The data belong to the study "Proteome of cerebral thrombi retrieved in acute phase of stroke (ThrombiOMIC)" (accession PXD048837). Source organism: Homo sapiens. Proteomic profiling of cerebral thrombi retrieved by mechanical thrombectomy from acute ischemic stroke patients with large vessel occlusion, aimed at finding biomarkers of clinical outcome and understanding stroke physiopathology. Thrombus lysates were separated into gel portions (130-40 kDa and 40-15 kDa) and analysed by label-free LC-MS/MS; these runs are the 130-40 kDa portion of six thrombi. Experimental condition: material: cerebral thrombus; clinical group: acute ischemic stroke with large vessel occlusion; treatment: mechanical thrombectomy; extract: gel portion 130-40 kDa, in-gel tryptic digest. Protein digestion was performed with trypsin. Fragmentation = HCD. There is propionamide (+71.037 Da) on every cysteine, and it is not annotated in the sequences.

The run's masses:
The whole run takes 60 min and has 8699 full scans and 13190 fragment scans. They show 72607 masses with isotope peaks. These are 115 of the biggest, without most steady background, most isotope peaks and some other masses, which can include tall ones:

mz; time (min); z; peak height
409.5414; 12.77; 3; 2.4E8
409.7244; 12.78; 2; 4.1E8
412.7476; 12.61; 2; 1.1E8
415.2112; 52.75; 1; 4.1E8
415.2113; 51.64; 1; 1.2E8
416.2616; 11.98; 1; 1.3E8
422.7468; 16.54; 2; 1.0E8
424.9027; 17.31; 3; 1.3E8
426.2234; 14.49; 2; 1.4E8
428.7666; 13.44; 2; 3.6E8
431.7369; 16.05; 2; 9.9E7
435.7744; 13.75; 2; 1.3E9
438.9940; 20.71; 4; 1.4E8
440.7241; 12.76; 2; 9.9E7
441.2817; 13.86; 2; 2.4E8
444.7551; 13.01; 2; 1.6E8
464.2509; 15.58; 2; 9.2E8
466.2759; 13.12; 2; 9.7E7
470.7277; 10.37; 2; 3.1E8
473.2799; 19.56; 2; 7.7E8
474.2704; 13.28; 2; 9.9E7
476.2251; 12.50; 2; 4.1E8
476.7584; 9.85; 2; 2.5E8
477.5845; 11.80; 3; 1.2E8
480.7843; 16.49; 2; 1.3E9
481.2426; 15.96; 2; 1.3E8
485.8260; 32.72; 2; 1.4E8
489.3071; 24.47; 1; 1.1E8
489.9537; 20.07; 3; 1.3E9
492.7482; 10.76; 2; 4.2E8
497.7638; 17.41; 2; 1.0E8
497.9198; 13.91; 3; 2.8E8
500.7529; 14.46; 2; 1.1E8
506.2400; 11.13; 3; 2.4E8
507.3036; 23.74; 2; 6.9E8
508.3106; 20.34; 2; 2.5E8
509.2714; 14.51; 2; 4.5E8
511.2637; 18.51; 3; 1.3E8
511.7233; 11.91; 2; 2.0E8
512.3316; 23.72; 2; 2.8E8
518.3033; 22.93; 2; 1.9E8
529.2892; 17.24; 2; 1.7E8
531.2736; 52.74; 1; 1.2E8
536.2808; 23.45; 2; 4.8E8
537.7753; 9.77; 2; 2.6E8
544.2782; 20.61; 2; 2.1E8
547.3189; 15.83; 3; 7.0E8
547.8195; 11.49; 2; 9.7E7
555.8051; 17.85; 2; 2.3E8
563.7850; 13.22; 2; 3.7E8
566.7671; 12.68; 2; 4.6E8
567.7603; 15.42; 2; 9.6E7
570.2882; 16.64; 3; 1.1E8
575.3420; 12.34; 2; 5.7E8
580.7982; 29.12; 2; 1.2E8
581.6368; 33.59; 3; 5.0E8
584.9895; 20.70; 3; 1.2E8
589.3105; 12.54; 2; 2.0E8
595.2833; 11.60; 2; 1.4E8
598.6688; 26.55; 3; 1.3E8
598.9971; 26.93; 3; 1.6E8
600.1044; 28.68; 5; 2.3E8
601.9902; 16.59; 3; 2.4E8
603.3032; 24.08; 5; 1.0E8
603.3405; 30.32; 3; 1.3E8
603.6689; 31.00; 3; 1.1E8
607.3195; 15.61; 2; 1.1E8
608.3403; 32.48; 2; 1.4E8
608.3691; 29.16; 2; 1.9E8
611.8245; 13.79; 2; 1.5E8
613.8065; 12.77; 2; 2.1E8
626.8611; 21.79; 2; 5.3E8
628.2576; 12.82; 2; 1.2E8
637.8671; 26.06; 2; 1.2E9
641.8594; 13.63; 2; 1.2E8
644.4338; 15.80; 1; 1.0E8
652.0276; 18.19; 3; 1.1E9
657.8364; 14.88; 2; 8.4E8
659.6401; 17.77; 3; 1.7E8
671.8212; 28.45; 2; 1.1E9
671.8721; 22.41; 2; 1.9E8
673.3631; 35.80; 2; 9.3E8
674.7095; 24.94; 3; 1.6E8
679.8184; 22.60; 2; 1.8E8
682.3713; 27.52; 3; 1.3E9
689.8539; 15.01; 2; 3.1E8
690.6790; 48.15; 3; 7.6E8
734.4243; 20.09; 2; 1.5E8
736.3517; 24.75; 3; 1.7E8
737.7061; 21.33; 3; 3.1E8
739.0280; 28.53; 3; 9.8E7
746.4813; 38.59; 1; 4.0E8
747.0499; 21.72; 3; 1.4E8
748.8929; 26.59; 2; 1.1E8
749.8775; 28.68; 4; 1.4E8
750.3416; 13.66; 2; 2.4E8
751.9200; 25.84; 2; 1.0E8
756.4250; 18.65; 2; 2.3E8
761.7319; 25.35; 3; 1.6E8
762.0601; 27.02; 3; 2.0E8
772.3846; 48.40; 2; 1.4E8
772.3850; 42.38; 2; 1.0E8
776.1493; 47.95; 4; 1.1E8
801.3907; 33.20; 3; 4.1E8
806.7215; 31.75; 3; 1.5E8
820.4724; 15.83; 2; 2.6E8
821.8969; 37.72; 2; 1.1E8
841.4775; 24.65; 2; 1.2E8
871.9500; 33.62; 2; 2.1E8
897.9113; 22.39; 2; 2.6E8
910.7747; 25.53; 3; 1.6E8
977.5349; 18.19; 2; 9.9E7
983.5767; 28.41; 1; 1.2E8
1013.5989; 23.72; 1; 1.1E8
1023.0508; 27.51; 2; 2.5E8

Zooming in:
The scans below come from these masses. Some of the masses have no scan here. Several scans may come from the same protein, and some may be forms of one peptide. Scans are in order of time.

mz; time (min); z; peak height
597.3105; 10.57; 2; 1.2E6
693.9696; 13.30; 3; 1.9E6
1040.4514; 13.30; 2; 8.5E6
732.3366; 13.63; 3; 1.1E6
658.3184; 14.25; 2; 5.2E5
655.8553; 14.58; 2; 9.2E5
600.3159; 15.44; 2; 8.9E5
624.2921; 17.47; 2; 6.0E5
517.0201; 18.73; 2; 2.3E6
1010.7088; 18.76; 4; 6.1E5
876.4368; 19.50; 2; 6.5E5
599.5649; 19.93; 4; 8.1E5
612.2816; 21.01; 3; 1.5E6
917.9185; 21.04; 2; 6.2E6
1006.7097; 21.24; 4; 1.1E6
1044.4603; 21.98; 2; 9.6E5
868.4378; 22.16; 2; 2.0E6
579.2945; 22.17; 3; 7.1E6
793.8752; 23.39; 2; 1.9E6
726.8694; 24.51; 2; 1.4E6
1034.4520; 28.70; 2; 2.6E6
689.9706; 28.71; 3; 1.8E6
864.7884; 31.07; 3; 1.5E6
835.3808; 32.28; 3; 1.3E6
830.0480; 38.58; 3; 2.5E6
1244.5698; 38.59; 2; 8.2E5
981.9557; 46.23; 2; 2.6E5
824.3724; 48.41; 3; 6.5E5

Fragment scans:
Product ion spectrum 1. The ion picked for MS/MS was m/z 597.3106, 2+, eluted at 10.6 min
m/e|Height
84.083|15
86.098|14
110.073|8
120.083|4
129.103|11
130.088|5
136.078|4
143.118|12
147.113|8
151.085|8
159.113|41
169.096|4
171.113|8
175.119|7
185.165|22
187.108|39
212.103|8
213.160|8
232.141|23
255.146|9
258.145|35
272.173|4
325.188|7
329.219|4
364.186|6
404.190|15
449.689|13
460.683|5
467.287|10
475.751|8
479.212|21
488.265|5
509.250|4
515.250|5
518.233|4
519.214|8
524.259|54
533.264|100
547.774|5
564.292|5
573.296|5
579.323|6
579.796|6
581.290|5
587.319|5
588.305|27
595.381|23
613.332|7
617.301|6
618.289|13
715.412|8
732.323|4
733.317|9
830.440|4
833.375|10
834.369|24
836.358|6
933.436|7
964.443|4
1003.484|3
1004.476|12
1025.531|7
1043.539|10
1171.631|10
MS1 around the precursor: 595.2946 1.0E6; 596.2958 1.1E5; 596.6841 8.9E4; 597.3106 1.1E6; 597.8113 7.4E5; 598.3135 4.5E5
Peptide candidates:
1) VLEDRPLSDK with a sodium ion in place of a proton (+21.982 Da) (unlocalised), 0.90
Protein: Integrin beta-3 (ITGB3, P05106)
Ions assigned: 524.259 b9++ | 588.305 parent-H2O++ | 185.165 a2 | 479.212 b4 | 86.098 imm. L/I | 618.289 b5-NH3 | 129.103 y1-H2O | 715.412 y6 | 213.160 b2 | 147.113 y1 | 364.186 b3 | 617.301 b5-H2O | 547.774 y9++ | 130.088 y1-NH3 | 515.250 b9-H2O++ | 964.443 y8-NH3 | 830.440 y7

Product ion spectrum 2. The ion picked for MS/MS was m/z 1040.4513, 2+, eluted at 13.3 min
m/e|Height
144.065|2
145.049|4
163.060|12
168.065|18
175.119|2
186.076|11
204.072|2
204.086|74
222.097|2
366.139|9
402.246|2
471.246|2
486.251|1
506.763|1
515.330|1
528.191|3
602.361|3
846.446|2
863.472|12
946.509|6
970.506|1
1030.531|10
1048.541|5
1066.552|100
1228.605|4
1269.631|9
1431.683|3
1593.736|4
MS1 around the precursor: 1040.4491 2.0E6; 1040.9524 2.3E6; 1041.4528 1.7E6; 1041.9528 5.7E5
Peptide candidates:
1) N(+1216.42)FSIQVR, 0.90
Protein: Integrin beta-3 (ITGB3, P05106)
Ions assigned: 1066.552 Y1 | 204.086 ox HexNAc | 168.065 ox HexNAc-2H2O | 863.472 Y0 | 186.076 ox HexNAc-H2O | 366.139 ox HexHexNAc | 1269.631 Y2 | 1593.736 Y4 | 602.361 y5 | 528.191 ox Hex2HexNAc | 1431.683 Y3 | 144.065 ox HexNAc fragment | 175.119 y1 | 402.246 y3 | 515.330 y4

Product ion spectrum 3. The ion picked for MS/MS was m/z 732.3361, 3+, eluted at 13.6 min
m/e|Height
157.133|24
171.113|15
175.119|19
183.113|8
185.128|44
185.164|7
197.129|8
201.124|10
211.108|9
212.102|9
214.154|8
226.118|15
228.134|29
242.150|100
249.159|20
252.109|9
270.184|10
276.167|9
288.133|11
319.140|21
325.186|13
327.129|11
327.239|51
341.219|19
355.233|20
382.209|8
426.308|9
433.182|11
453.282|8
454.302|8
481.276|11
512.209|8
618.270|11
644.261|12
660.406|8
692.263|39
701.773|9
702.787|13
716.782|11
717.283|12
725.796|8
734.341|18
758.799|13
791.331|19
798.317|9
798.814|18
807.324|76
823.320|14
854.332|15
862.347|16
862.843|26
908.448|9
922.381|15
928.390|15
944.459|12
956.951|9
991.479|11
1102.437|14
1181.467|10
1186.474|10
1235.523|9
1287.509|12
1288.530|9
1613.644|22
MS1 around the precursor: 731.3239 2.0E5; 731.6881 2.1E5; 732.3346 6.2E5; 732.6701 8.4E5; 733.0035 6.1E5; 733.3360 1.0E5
Peptide candidates:
1) LAGIVQPNDGQCHVGSDNHY, 0.99
Protein: Integrin beta-3 (ITGB3, P05106)
Ions assigned: 242.150 b3 | 807.324 y14++ | 327.239 a4 | 185.128 b2 | 692.263 y6 | 228.134 internal-VQ | 862.843 y15-NH3++ | 157.133 a2 | 1613.644 y14 | 319.140 y2 | 355.233 b4 | 341.219 internal-IVQ | 791.331 y7 | 798.814 y14-NH3++ | 862.347 y15-H2O++ | 928.390 y8 | 226.118 internal-QP | 171.113 internal-GI | 1102.437 y9 | 325.186 internal-VQP | 758.799 y13++ | 1287.509 y11 | 644.261 y11++ | 433.182 y3 | 327.129 internal-PND | 212.102 internal-PN | 252.109 internal-NH | 701.773 y12++ | 798.317 y14-H2O++ | 426.308 a5 | 454.302 b5 | 512.209 internal-PNDGQ | 214.154 a3

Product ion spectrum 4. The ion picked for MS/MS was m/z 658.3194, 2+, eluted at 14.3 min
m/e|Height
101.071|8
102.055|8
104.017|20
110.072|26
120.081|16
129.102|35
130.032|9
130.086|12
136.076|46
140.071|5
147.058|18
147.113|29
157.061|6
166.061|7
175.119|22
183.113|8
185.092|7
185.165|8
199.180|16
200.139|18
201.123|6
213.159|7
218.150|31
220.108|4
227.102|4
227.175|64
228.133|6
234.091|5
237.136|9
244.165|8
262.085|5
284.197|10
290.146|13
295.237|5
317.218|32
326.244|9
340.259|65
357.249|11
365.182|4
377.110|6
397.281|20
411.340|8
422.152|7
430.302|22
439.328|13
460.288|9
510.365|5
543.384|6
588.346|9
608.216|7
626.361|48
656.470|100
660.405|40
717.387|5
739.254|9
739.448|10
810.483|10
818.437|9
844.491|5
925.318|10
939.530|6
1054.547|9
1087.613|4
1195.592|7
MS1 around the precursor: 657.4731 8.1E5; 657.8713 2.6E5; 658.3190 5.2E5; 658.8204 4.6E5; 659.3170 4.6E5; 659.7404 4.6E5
Peptide candidates:
1) CSDEALPLGSPR, 0.85
Protein: Integrin beta-3 (ITGB3, P05106)
Ions assigned: 626.361 y6 | 175.119 y1 | 147.058 a1 | 810.483 y8 | 739.448 y7 | 1054.547 y10 | 102.055 imm. E | 377.110 b3 | 939.530 y9 | 234.091 a2 | 262.085 b2

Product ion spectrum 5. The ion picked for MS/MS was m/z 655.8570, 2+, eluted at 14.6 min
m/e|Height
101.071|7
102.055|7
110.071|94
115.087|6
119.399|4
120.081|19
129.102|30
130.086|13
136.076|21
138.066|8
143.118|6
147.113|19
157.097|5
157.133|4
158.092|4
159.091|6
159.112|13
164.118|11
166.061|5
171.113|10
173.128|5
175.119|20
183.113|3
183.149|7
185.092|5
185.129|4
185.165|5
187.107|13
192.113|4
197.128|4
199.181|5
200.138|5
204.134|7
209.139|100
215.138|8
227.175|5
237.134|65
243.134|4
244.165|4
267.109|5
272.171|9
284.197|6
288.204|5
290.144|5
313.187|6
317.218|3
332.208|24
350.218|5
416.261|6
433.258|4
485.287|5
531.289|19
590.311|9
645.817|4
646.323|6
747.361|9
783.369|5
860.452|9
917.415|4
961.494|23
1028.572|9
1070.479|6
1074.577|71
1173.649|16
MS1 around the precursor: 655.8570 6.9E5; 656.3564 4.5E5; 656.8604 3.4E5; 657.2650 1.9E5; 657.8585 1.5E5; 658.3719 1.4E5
Peptide candidates:
1) HVLTLTDQVT(+27.99)R, 0.85
Protein: Integrin beta-3 (ITGB3, P05106)
Ions assigned: 209.139 a2 | 110.071 imm. H | 1074.577 y9 | 237.134 b2 | 332.208 b3-H2O | 961.494 y8 | 175.119 y1 | 531.289 y4 | 1173.649 y10 | 747.361 y6 | 860.452 y7 | 215.138 internal-LT | 101.071 imm. Q | 350.218 b3 | 433.258 b4-H2O | 197.128 internal-LT-H2O | 158.092 y1-NH3

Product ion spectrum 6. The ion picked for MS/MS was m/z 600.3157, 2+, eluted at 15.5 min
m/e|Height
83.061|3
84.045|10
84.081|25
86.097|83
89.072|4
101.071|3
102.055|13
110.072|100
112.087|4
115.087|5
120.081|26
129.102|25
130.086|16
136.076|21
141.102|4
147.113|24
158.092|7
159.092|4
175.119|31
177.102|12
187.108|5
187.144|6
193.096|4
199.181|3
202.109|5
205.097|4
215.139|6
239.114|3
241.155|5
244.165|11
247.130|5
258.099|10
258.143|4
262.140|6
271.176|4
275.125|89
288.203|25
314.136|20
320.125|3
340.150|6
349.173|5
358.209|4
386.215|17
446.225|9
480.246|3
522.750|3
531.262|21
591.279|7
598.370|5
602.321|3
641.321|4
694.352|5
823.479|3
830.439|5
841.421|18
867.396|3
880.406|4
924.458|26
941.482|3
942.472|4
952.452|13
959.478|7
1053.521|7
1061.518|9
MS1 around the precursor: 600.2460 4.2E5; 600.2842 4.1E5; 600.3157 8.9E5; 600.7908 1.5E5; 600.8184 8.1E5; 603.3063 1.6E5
Peptide candidates:
1) (+27.99)-VLEDRPLSDK, 0.70
Protein: Integrin beta-3 (ITGB3, P05106), if the peptide is right
Ions assigned: 86.097 imm. L/I | 84.081 imm. K-NH3 | 129.102 y1-H2O | 147.113 y1 | 130.086 y1-NH3 | 102.055 imm. E | 84.045 imm. E-H2O | 1053.521 b9 | 959.478 y8 | 262.140 y2 | 349.173 y3 | 830.439 y7 | 241.155 b2 | 112.087 imm. R-NH3 | 358.209 y6++ | 641.321 b5 | 480.246 y8++

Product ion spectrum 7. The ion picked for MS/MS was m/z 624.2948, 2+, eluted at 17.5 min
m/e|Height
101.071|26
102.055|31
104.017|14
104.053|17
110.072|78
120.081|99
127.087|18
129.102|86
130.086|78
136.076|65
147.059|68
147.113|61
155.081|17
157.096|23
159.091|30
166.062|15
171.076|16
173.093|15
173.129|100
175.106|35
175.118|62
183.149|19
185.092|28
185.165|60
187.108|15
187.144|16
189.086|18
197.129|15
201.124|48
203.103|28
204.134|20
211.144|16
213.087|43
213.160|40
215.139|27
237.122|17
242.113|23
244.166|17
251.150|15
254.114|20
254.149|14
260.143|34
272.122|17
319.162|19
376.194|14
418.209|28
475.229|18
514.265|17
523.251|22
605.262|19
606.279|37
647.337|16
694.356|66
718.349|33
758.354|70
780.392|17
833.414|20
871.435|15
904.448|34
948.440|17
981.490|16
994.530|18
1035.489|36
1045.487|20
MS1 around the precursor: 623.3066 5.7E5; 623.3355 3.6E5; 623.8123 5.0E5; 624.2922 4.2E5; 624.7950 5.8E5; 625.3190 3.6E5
Peptide candidates:
1) TTCLPM(+15.99)FGYK, 0.99
Protein: Integrin beta-3 (ITGB3, P05106)
Ions assigned: 120.081 imm. F | 129.102 y1-H2O | 130.086 y1-NH3 | 758.354 y6 | 694.356 y6-CH4SO | 136.076 imm. Y | 147.113 y1 | 175.106 a2 | 185.092 b2-H2O | 203.103 b2 | 523.251 y8++ | 1045.487 y8 | 514.265 y4 | 104.053 imm. M | 981.490 y8-CH4SO | 871.435 y7

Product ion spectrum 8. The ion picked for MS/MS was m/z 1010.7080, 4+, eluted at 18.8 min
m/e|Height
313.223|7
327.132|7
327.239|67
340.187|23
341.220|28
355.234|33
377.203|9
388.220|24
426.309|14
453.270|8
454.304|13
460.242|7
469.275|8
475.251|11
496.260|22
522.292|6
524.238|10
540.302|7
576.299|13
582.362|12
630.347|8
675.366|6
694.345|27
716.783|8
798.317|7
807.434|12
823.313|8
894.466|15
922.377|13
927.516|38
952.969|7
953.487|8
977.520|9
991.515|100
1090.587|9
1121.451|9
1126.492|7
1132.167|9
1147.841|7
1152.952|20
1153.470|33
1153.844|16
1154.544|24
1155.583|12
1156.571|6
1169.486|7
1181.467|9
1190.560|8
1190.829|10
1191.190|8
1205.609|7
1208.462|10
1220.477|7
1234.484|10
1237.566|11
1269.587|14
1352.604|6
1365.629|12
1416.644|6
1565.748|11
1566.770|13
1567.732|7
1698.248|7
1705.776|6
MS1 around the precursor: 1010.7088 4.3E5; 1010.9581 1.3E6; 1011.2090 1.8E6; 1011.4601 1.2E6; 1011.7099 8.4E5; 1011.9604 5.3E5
Peptide candidates:
1) LAGIVQPNDGQCHVGSDNHYSASTTM(+15.99)DYPSLGLM(+15.99)TEK, 0.90
Protein: Integrin beta-3 (ITGB3, P05106)
Ions assigned: 991.515 y9 | 327.239 a4 | 927.516 y9-CH4SO | 355.234 b4 | 341.220 internal-IVQ | 694.345 y6 | 496.260 y9++ | 894.466 y8 | 426.309 a5 | 454.304 b5 | 582.362 b6 | 807.434 y7 | 524.238 y4 | 377.203 y3 | 630.347 y6-CH4SO | 327.132 internal-PND | 460.242 y4-CH4SO | 1205.609 y11-CH4SO | 1705.776 y15 | 1416.644 y12
Probable co-eluting peptide: IPEISIQDM(+15.99)TAQVTSPSGK (2+), giving 340.187 b3 | 388.220 y4 | 453.270 b4 | 475.251 y5 | 540.302 b5 | 576.299 y6 | 675.366 y7 | 1365.629 y13 | 1565.748 y15

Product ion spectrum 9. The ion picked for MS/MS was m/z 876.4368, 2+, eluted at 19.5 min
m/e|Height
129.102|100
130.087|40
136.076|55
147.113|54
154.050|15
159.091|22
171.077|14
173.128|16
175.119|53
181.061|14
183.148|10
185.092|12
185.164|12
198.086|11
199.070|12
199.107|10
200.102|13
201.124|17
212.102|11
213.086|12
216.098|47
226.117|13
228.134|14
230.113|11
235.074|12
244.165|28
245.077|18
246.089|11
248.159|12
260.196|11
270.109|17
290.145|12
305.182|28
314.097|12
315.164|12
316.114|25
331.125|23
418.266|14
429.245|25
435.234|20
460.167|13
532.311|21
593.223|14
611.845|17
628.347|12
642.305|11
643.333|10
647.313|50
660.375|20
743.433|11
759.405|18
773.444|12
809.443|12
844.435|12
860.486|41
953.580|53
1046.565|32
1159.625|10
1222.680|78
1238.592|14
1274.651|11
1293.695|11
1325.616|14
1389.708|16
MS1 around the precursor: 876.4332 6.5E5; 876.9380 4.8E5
Peptide candidates:
1) SM(+15.99)KDDLWSIQNLGTK, 0.99
Protein: Integrin beta-3 (ITGB3, P05106)
Ions assigned: 129.102 y1-H2O | 147.113 y1 | 860.486 y8 | 130.087 y1-NH3 | 1046.565 y9 | 305.182 y3 | 159.091 imm. W | 532.311 y5 | 660.375 y6 | 759.405 y13++ | 1389.708 y12 | 171.077 b2-CH4SO | 418.266 y4 | 593.223 b5 | 235.074 b2 | 248.159 y2 | 773.444 y7 | 844.435 parent-CH4SO++ | 642.305 b6-CH4SO | 1274.651 y11 | 1159.625 y10 | 643.333 y6-NH3

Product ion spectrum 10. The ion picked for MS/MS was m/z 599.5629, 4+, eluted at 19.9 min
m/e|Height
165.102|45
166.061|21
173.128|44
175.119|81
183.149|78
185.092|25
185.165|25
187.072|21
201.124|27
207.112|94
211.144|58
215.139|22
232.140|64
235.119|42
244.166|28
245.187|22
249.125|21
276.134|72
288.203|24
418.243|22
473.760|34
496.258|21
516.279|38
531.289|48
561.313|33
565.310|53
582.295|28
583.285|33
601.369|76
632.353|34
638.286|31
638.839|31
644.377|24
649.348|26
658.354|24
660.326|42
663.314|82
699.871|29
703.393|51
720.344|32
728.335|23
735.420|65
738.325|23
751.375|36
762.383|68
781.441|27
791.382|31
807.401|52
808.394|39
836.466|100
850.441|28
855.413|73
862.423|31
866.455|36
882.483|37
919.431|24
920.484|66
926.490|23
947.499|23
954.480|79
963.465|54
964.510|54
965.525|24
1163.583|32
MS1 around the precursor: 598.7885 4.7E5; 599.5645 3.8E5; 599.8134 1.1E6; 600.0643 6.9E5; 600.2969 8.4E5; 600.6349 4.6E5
Peptide candidates:
1) NDASHLLVFTTDAKTHIALDGR, 0.99
Protein: Integrin beta-3 (ITGB3, P05106)
Ions assigned: 175.119 y1 | 232.140 y2 | 531.289 y5 | 882.483 y8 | 751.375 b7 | 638.286 b6 | 699.871 y13++ | 850.441 b8 | 781.441 y7 | 649.348 y12++ | 644.377 y6

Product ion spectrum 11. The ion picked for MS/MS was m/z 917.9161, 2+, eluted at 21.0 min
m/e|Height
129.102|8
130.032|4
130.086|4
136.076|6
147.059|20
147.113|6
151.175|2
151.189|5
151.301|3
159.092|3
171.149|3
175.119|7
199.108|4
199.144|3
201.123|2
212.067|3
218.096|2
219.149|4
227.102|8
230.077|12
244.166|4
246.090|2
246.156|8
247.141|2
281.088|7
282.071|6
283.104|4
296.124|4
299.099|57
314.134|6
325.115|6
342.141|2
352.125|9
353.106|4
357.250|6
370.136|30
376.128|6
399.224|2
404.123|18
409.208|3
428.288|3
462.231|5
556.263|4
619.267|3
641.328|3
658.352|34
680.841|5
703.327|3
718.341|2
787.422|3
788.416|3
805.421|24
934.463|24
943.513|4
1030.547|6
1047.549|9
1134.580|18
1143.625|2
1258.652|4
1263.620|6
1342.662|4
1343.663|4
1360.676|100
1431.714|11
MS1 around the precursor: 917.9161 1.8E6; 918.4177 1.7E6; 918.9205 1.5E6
Peptide candidates:
1) DNCAPESIEFPVSEAR, 0.99
Protein: Integrin beta-3 (ITGB3, P05106)
Ions assigned: 1360.676 y12 | 658.352 y6 | 934.463 y8 | 805.421 y7 | 404.123 b3 | 1134.580 y10 | 230.077 b2 | 1431.714 y13 | 1047.549 y9 | 246.156 y2 | 227.102 internal-PE | 175.119 y1 | 314.134 internal-PES | 1263.620 y11 | 376.128 a3 | 462.231 y4 | 680.841 y12++ | 556.263 internal-PESIE | 199.108 internal-PE-CO | 296.124 internal-PES-H2O | 1343.663 y12-H2O M+1 | 1342.662 y12-H2O | 703.327 internal-PESIEF | 212.067 b2-H2O | 641.328 y6-NH3 | 218.096 internal-CA-CO | 201.123 internal-SI | 246.090 internal-CA

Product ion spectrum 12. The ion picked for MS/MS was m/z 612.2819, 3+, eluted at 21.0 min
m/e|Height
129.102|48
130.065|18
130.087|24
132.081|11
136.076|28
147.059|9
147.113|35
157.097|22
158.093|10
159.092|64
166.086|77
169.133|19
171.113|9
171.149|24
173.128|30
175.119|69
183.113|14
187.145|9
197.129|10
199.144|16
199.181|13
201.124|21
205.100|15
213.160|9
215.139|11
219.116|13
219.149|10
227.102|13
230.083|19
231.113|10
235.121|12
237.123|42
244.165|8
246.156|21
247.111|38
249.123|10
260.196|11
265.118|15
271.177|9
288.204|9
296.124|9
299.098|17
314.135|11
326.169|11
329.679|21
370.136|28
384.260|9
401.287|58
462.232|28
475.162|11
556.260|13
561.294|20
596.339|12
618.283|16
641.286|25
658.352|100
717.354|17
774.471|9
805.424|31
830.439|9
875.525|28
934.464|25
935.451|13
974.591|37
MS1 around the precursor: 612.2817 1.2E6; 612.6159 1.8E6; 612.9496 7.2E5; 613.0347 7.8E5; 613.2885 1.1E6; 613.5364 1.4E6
The same neutral mass as scan 11, in a different charge state and at about the same time. The peaks in common include scan 11's y1, y2, y4, y6, y7 and y8.
Peptide candidates:
1) DNCAPESIEFPVSEAR, 0.99
Protein: Integrin beta-3 (ITGB3, P05106)
Ions assigned: 658.352 y6 | 175.119 y1 | 805.424 y7 | 462.232 y4 | 934.464 y8 | 246.156 y2 | 329.679 y6++ | 561.294 y5 | 556.260 internal-PESIE | 314.135 internal-PES | 475.162 b4 | 158.093 y1-NH3 | 296.124 internal-PES-H2O

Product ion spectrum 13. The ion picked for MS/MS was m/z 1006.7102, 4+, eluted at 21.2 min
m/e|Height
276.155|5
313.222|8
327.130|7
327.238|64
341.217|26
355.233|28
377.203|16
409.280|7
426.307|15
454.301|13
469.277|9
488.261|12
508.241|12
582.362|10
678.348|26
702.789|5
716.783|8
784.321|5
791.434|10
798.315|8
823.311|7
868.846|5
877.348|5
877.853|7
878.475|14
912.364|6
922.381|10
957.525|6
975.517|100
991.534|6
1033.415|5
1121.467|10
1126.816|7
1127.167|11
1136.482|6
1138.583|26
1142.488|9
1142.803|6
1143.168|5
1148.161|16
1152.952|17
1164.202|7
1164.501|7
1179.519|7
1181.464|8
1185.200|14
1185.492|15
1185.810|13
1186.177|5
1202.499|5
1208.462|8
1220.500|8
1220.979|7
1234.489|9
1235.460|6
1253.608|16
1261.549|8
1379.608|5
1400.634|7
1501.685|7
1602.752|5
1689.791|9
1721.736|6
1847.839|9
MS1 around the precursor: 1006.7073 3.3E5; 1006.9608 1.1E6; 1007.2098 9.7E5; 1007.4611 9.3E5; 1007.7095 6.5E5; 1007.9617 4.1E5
Compared with scan 8, this peptide measures about 15.99 Da lighter. Recurring here: that scan's b4, b5, b6 and y3. Shifted by that mass: scan 8's y4 to 508.241, y6 to 678.348, y7 to 791.434, y8 to 878.475, y9 to 975.517.
Peptide candidates:
1) LAGIVQPNDGQCHVGSDNHYSASTTM(+15.99)DYPSLGLMTEK, 0.99
Protein: Integrin beta-3 (ITGB3, P05106)
Ions assigned: 975.517 y9 | 327.238 a4 | 355.233 b4 | 341.217 internal-IVQ | 678.348 y6 | 1138.583 y10 | 1253.608 y11 | 1148.161 y31+++ | 377.203 y3 | 426.307 a5 | 878.475 y8 | 454.301 b5 | 488.261 y9++ | 508.241 y4 | 791.434 y7 | 582.362 b6 | 1847.839 y17 | 1689.791 y15 | 1261.549 y34+++ | 327.130 internal-PND | 1400.634 y12 | 1501.685 y13 | 1721.736 y31++ | 1602.752 y14 | 276.155 y2

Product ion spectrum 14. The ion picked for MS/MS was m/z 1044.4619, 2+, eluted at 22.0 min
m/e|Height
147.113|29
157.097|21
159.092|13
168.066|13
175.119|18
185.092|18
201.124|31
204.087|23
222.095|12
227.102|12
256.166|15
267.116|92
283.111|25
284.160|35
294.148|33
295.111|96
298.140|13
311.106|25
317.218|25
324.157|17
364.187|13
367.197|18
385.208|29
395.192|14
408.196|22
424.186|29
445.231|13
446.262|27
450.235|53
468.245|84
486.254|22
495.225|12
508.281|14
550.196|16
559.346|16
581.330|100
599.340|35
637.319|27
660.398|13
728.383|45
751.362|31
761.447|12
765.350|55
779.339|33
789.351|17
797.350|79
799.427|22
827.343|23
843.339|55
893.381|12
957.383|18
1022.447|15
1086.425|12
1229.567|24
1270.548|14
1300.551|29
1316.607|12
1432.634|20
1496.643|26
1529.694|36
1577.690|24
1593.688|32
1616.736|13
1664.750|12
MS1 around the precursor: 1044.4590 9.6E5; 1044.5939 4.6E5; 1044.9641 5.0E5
Peptide candidates:
1) MYISPPEALENPCYDM(+15.99)K, 0.99
Protein: Integrin beta-3 (ITGB3, P05106)
Ions assigned: 295.111 b2 | 267.116 a2 | 797.350 y13++ | 765.350 y13-CH4SO++ | 843.339 y6 | 1529.694 y13-CH4SO | 294.148 y2 | 779.339 y6-CH4SO | 1593.688 y13 | 147.113 y1 | 637.319 internal-PPEALE | 1496.643 y12 | 408.196 b3 | 1432.634 y12-CH4SO | 957.383 y7 | 324.157 internal-PPE | 550.196 internal-PCYD | 395.192 internal-PPEA | 1270.548 y10 | 364.187 internal-YIS | 298.140 internal-PEA | 1616.736 y14-CH4SO | 893.381 y7-CH4SO | 1086.425 y8 | 495.225 b4

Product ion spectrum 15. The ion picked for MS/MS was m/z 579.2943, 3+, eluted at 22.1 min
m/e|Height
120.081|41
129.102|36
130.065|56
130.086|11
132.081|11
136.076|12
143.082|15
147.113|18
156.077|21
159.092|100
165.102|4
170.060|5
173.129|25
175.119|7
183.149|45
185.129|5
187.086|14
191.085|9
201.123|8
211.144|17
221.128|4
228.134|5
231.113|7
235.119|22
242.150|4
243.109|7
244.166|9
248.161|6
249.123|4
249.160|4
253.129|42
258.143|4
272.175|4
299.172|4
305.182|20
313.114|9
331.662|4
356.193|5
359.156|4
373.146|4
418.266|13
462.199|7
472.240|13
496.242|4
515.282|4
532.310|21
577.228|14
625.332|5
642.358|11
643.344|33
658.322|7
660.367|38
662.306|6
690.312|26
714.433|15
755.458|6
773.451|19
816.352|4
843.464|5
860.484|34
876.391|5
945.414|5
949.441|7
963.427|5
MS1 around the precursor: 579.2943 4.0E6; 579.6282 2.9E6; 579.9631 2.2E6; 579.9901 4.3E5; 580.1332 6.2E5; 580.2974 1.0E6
Relative to scan 9, this peptide measures about 16.00 Da lighter. The peaks in common include scan 9's y1, y2, y3, y4, y5, y6, y7 and y8. Moved by the same mass: scan 9's b5 to 577.228.
Peptide candidates:
1) SMKDDLWSIQNLGTK, 0.99
Protein: Integrin beta-3 (ITGB3, P05106)
Ions assigned: 159.092 imm. W | 660.367 y6 | 129.102 y1-H2O | 860.484 y8 | 643.344 y6-NH3 | 690.312 b6 | 532.310 y5 | 305.182 y3 | 773.451 y7 | 147.113 y1 | 577.228 b5 | 472.240 internal-KDDL | 418.266 y4 | 130.086 y1-NH3 | 642.358 y6-H2O | 191.085 a2 | 201.123 y4-NH3++ | 243.109 internal-QN | 462.199 b4 | 248.161 y2 | 843.464 y8-NH3 | 356.193 internal-IQN | 963.427 b8 | 876.391 b7 | 945.414 b8-H2O | 228.134 internal-NL | 515.282 y5-NH3 | 359.156 internal-KDD | 242.150 internal-IQ | 258.143 y5-NH3++

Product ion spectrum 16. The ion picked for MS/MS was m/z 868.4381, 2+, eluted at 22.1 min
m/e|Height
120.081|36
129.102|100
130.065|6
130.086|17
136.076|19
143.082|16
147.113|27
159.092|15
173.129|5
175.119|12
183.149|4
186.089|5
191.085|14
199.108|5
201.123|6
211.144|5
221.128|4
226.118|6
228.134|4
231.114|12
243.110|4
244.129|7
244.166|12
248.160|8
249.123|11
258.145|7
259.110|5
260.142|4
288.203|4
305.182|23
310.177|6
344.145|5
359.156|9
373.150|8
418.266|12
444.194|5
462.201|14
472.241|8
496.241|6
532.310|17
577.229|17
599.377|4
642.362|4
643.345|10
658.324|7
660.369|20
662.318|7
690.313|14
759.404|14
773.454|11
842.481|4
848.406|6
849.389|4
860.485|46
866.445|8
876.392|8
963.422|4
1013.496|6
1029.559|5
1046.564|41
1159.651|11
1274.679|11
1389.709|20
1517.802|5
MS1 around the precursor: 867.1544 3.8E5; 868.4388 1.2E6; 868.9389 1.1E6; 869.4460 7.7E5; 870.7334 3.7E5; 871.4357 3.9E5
Same neutral mass as scan 15, at another charge and at about the same time. Shared peaks include that scan's y1, y2, y3, y4, y5, y6, y7 and y8.
Peptide candidates:
1) SMKDDLWSIQNLGTK, 0.99
Protein: Integrin beta-3 (ITGB3, P05106)
Ions assigned: 129.102 y1-H2O | 860.485 y8 | 1046.564 y9 | 147.113 y1 | 305.182 y3 | 1389.709 y12 | 660.369 y6 | 532.310 y5 | 577.229 b5 | 130.086 y1-NH3 | 159.092 imm. W | 759.404 y13++ | 462.201 b4 | 690.313 b6 | 191.085 a2 | 418.266 y4 | 773.454 y7 | 1274.679 y11 | 1159.651 y10 | 643.345 y6-NH3 | 359.156 internal-KDD | 248.160 y2 | 472.241 internal-KDDL | 876.392 b7 | 244.129 internal-KD | 662.318 a6 | 201.123 internal-SI | 444.194 b4-H2O | 1517.802 y13 | 173.129 internal-SI-CO | 344.145 internal-DDL | 228.134 internal-NL | 260.142 internal-MK | 963.422 b8 | 642.362 y6-H2O | 243.110 internal-QN | 842.481 y8-H2O

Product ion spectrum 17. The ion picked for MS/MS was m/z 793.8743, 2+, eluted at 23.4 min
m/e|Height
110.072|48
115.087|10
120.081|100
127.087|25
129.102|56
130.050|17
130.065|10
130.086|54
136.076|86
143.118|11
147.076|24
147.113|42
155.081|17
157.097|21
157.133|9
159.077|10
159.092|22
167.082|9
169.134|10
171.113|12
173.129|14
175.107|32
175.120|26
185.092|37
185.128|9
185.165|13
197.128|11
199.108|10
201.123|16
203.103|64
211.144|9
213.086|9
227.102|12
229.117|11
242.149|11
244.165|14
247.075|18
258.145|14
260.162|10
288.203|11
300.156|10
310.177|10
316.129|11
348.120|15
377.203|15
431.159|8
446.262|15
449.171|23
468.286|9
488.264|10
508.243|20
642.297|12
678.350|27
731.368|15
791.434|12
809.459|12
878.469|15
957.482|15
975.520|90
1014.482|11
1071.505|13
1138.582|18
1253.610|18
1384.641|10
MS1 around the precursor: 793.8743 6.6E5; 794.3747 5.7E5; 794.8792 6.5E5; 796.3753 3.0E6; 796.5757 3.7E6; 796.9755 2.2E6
Relative to scan 13, this peptide measures about 2437.08 Da lighter. The peaks in common include that scan's y4, y6, y7, y8, y9, y9++, y10 and y11.
Peptide candidates:
1) TTMDYPSLGLMTEK, 0.99
Protein: Integrin beta-3 (ITGB3, P05106)
Ions assigned: 975.520 y9 | 136.076 imm. Y | 203.103 b2 | 129.102 y1-H2O | 130.086 y1-NH3 | 147.113 y1 | 185.092 b2-H2O | 175.107 a2 | 678.350 y6 | 449.171 b4 | 508.243 y4 | 247.075 internal-MD | 1253.610 y11 | 1138.582 y10 | 201.123 internal-SL | 348.120 internal-TMD | 878.469 y8 | 377.203 y3 | 173.129 internal-SL-CO | 258.145 y2-H2O | 791.434 y7 | 171.113 internal-LG | 143.118 internal-LG-CO | 316.129 b3-H2O | 488.264 y9++ | 1384.641 y12 | 468.286 internal-PSLGL | 431.159 b4-H2O

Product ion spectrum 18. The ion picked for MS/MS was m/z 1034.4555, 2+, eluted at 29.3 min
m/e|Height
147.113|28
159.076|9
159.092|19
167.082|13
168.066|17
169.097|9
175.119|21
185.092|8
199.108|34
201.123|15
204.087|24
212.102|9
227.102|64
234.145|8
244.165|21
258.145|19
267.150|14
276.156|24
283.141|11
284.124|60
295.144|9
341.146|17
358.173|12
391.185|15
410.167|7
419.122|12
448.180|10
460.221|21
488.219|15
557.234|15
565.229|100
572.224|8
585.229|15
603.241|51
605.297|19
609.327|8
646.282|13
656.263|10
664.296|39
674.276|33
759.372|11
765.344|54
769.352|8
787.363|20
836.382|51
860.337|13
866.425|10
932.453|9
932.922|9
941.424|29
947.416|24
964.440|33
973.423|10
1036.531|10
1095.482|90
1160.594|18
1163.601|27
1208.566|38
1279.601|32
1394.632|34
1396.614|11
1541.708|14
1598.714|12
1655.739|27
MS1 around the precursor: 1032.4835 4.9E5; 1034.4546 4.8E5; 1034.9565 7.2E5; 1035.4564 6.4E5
Peptide candidates:
1) DAPEGGFDAIMQATVCDEK, 0.99
Protein: Integrin beta-3 (ITGB3, P05106)
Ions assigned: 565.229 y4 | 1095.482 y9 | 227.102 internal-PE | 284.124 b3 | 765.344 y6 | 836.382 y7 | 603.241 internal-PEGGFD | 664.296 y5 | 1208.566 y10 | 199.108 internal-PE-CO | 1394.632 y12 | 674.276 b7 | 964.440 y8 | 1279.601 y11 | 941.424 y17++ | 147.113 y1 | 1655.739 y15 | 947.416 y8-NH3 | 276.156 y2 | 258.145 y2-H2O | 341.146 internal-PEGG | 201.123 internal-TV | 391.185 y3 | 1541.708 y13 | 860.337 b9 | 646.282 y5-H2O | 419.122 internal-CDE | 1598.714 y14 | 973.423 b10 | 656.263 b7-H2O | 159.076 a2 | 169.097 internal-AP

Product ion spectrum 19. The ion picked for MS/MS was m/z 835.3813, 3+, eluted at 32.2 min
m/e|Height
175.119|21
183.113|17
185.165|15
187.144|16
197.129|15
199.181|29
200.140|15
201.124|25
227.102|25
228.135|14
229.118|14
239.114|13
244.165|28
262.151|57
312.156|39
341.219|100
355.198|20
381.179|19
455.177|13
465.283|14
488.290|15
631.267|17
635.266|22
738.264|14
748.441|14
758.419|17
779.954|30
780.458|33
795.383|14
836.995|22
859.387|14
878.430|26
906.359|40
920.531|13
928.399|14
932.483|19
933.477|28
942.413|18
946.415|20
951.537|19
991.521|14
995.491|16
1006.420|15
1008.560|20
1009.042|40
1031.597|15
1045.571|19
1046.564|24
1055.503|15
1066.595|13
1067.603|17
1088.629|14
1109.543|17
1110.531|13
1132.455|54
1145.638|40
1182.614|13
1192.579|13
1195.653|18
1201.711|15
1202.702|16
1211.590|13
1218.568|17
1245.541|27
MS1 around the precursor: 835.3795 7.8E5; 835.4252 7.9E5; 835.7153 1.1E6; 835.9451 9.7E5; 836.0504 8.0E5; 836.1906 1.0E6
Peptide candidates:
1) QVEDYPVDIYYLM(+15.99)DLSYSM(+15.99)K, 0.90
Protein: Integrin beta-3 (ITGB3, P05106)
Ions assigned: 635.266 b5 | 946.415 b8 | 381.179 y3 | 1218.568 y10-CH4SO | 1055.503 y9-CH4SO | 1006.420 y8 | 200.140 a2 | 228.135 b2 | 859.387 y7 | 795.383 y7-CH4SO | 928.399 b8-H2O | 455.177 b4-NH3

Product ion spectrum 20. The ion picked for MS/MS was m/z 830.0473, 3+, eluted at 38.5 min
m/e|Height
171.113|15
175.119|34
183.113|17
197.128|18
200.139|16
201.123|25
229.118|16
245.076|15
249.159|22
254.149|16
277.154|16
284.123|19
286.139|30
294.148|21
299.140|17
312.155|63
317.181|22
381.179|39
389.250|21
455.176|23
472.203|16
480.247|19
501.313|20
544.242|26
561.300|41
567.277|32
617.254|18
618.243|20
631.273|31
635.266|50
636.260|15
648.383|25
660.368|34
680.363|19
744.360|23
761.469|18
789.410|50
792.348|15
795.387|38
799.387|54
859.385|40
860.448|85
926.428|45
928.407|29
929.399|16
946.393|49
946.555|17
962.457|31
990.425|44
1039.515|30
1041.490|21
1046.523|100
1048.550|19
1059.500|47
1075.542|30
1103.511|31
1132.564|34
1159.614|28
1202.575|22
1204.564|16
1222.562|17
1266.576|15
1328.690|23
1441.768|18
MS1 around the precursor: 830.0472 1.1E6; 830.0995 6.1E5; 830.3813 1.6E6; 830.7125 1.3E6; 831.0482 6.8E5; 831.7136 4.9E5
Compared with scan 19, this peptide measures about 16.00 Da lighter. Shared peaks include that scan's b5, y3 and y7. Moved by the same mass: scan 19's y8 to 990.425.
Peptide candidates:
1) QVEDYPVDIYYLMDLSYSM(+15.99)K, 0.99
Protein: Integrin beta-3 (ITGB3, P05106)
Ions assigned: 312.155 internal-PVD | 635.266 b5 | 1059.500 b9 | 926.428 y8-CH4SO | 990.425 y8 | 859.385 y7 | 381.179 y3 | 795.387 y7-CH4SO | 567.277 y5-CH4SO | 631.273 y5 | 1103.511 y9 | 1039.515 y9-CH4SO | 928.407 b8-H2O | 544.242 y4 | 744.360 y6 | 455.176 b4-NH3 | 1202.575 y10-CH4SO | 317.181 y3-CH4SO | 294.148 y2 | 1041.490 b9-H2O | 618.243 b5-NH3 | 680.363 y6-CH4SO | 480.247 y4-CH4SO | 617.254 b5-H2O | 1222.562 b10 | 200.139 a2 | 472.203 b4 | 1266.576 y10
Probable co-eluting peptide: GPEEEHLGILGPVIWAEVGDTIR (3+), giving 175.119 y1 | 284.123 b3 | 389.250 y3 | 561.300 y5 | 660.368 y6 | 789.410 y7 | 792.348 b7 | 860.448 y8 | 962.457 b9 | 1046.523 y9 | 1075.542 b10 | 1132.564 b11 | 1159.614 y10 | 1328.690 b13 | 1441.768 b14

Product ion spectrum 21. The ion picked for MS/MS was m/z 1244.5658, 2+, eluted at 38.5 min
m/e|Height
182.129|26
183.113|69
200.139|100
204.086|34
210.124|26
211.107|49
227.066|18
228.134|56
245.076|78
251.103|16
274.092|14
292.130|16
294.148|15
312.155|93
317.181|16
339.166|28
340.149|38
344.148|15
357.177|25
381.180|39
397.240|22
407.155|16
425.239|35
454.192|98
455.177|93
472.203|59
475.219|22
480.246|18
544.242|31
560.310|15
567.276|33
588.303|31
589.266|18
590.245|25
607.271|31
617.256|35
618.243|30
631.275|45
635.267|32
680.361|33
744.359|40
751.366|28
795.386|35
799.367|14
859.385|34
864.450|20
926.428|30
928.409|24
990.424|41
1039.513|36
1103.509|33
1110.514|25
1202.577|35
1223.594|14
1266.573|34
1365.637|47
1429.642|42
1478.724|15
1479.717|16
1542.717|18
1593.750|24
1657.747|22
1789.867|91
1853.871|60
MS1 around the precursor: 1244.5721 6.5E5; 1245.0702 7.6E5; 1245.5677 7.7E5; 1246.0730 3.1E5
The same neutral mass as scan 20, at another charge and at about the same time. Shared peaks include that scan's y3, y4, y5, y6, y7, y8, y9 and y10.
Peptide candidates:
1) QVEDYPVDIYYLMDLSYSM(+15.99)K, 0.99
Protein: Integrin beta-3 (ITGB3, P05106)
Ions assigned: 200.139 a2 | 454.192 b4-H2O | 312.155 internal-PVD | 455.177 b4-NH3 | 1789.867 y15-CH4SO | 245.076 internal-ED | 1853.871 y15 | 472.203 b4 | 228.134 b2 | 211.107 b2-NH3 | 1365.637 y11-CH4SO | 631.275 y5 | 1429.642 y11 | 990.424 y8 | 744.359 y6 | 381.180 y3 | 340.149 b3-NH3 | 1039.513 y9-CH4SO | 795.386 y7-CH4SO | 425.239 internal-PVDI | 1202.577 y10-CH4SO | 617.256 b5-H2O | 1266.573 y10 | 859.385 y7 | 1103.509 y9 | 567.276 y5-CH4SO | 680.361 y6-CH4SO | 635.267 b5 | 607.271 a5 | 544.242 y4 | 588.303 internal-PVDIY | 926.428 y8-CH4SO | 618.243 b5-NH3 | 751.366 internal-PVDIYY | 339.166 b3-H2O | 210.124 b2-H2O | 357.177 b3 | 1593.750 y13-CH4SO | 928.409 b8-H2O | 1657.747 y13 | 475.219 internal-DYPV | 227.066 internal-ED-H2O | 480.246 y4-CH4SO | 1542.717 y12 | 1479.717 y12-CH4SO M+1 | 317.181 y3-CH4SO | 251.103 internal-SY | 294.148 y2 | 1478.724 y12-CH4SO

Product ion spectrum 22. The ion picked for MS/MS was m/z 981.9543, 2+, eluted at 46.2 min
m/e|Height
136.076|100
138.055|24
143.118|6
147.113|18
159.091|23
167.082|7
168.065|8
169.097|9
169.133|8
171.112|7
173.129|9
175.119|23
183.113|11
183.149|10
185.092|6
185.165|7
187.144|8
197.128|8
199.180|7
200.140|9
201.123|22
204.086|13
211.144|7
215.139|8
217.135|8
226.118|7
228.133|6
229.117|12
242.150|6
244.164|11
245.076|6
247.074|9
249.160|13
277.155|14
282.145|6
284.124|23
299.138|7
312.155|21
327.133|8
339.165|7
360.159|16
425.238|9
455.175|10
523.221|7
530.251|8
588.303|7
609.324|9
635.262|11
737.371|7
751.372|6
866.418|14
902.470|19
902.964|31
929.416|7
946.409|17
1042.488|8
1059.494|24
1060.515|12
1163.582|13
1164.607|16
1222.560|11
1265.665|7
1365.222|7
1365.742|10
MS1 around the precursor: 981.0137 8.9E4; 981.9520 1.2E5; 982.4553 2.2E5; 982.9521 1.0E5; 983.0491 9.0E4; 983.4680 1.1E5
Against scan 20, this peptide measures about 525.23 Da lighter. Recurring here: that scan's b5, b9 and b10.
Peptide candidates:
1) QVEDYPVDIYYLMDLS, 0.65
2) QVEDYPVDLYYLMDLS, 0.05
Protein: Integrin beta-3 (ITGB3, P05106) (or a close relative), if the peptide is right
Ions assigned under the best match: 136.076 imm. Y | 1059.494 b9 | 201.123 y2-H2O | 312.155 internal-PVD | 946.409 b8 | 360.159 internal-LMD | 1222.560 b10 | 635.262 b5 | 455.175 b4-NH3 | 200.140 a2 | 425.238 internal-PVDI | 588.303 internal-PVDIY | 523.221 internal-YLMD | 339.165 b3-H2O | 228.133 b2

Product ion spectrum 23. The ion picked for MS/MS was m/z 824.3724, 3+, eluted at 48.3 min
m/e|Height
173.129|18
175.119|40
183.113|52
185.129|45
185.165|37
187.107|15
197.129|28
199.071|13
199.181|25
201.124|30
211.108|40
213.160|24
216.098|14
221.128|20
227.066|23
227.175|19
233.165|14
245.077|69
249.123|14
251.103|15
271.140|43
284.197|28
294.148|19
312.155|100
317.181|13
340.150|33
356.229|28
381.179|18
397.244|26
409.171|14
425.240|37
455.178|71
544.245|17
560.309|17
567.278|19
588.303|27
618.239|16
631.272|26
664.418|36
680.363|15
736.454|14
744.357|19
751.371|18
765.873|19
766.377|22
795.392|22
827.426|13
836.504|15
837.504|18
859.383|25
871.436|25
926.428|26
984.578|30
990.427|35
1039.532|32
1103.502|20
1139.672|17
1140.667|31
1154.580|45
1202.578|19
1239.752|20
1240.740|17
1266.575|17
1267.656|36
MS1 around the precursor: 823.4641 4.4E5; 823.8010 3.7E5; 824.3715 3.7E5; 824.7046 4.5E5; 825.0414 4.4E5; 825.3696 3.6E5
Relative to scan 21, this peptide measures about 17.02 Da lighter. The peaks in common include scan 21's y3, y4, y5, y6, y7, y8, y9 and y10. Shifted by that mass: scan 21's b2 to 211.108, b3 to 340.150, b4 to 455.178, b5 to 618.239.
Peptide candidates:
1) (-17.03)-QVEDYPVDIYYLMDLSYSM(+15.99)K, 0.99
Protein: Integrin beta-3 (ITGB3, P05106)
Ions assigned: 312.155 a3 | 455.178 b4 | 183.113 a2 | 211.108 b2 | 425.240 internal-PVDI | 990.427 y8 | 340.150 b3 | 588.303 internal-PVDIY | 631.272 y5 | 926.428 y8-CH4SO | 859.383 y7 | 795.392 y7-CH4SO | 1103.502 y9 | 567.278 y5-CH4SO | 1202.578 y10-CH4SO | 744.357 y6 | 294.148 y2 | 751.371 internal-PVDIYY | 381.179 y3 | 1266.575 y10 | 544.245 y4 | 618.239 b5 | 680.363 y6-CH4SO | 317.181 y3-CH4SO

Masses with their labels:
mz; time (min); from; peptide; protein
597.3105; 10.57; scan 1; VLEDRPLSDK plus a sodium ion in place of a proton (+21.982 Da), site not determined; ITGB3
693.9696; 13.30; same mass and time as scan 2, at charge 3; N(+1216.42)FSIQVR; ITGB3
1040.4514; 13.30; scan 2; N(+1216.42)FSIQVR; ITGB3
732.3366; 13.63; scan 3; LAGIVQPNDGQCHVGSDNHY; ITGB3
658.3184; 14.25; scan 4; CSDEALPLGSPR; ITGB3
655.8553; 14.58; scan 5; HVLTLTDQVT(+27.99)R; ITGB3
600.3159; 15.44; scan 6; (+27.99)-VLEDRPLSDK (uncertain); ITGB3, if the peptide is right
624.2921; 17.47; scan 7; TTCLPM(+15.99)FGYK; ITGB3
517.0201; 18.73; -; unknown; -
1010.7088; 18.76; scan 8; LAGIVQPNDGQCHVGSDNHYSASTTM(+15.99)DYPSLGLM(+15.99)TEK; ITGB3
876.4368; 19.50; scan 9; SM(+15.99)KDDLWSIQNLGTK; ITGB3
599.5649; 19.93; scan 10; NDASHLLVFTTDAKTHIALDGR; ITGB3
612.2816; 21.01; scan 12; DNCAPESIEFPVSEAR; ITGB3
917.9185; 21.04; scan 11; DNCAPESIEFPVSEAR; ITGB3
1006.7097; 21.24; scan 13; LAGIVQPNDGQCHVGSDNHYSASTTM(+15.99)DYPSLGLMTEK; ITGB3
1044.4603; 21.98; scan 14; MYISPPEALENPCYDM(+15.99)K; ITGB3
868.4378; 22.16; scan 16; SMKDDLWSIQNLGTK; ITGB3
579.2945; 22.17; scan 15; SMKDDLWSIQNLGTK; ITGB3
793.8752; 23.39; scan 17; TTMDYPSLGLMTEK; ITGB3
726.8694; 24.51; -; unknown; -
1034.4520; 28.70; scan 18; DAPEGGFDAIMQATVCDEK; ITGB3
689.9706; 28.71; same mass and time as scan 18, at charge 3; DAPEGGFDAIMQATVCDEK; ITGB3
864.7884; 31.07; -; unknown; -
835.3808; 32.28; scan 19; QVEDYPVDIYYLM(+15.99)DLSYSM(+15.99)K; ITGB3
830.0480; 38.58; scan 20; QVEDYPVDIYYLMDLSYSM(+15.99)K; ITGB3
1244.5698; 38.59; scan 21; QVEDYPVDIYYLMDLSYSM(+15.99)K; ITGB3
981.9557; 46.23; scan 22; QVEDYPVDIYYLMDLS (uncertain); ITGB3 (or a close relative), if the peptide is right
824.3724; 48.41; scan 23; (-17.03)-QVEDYPVDIYYLMDLSYSM(+15.99)K; ITGB3

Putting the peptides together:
- Scans 1, 2, 3, 4, 5, 7, 8, 9, 10, 11, 12, 13, 14, 15, 16, 17, 18, 19, 20, 21 and 23: 14 peptides of Integrin beta-3 (ITGB3, P05106). These scans cover residues 52-63, 73-98, 125-163, 191-228, 243-261 and 266-324 of its 788 residues. Scans 6 and 22 may belong here too.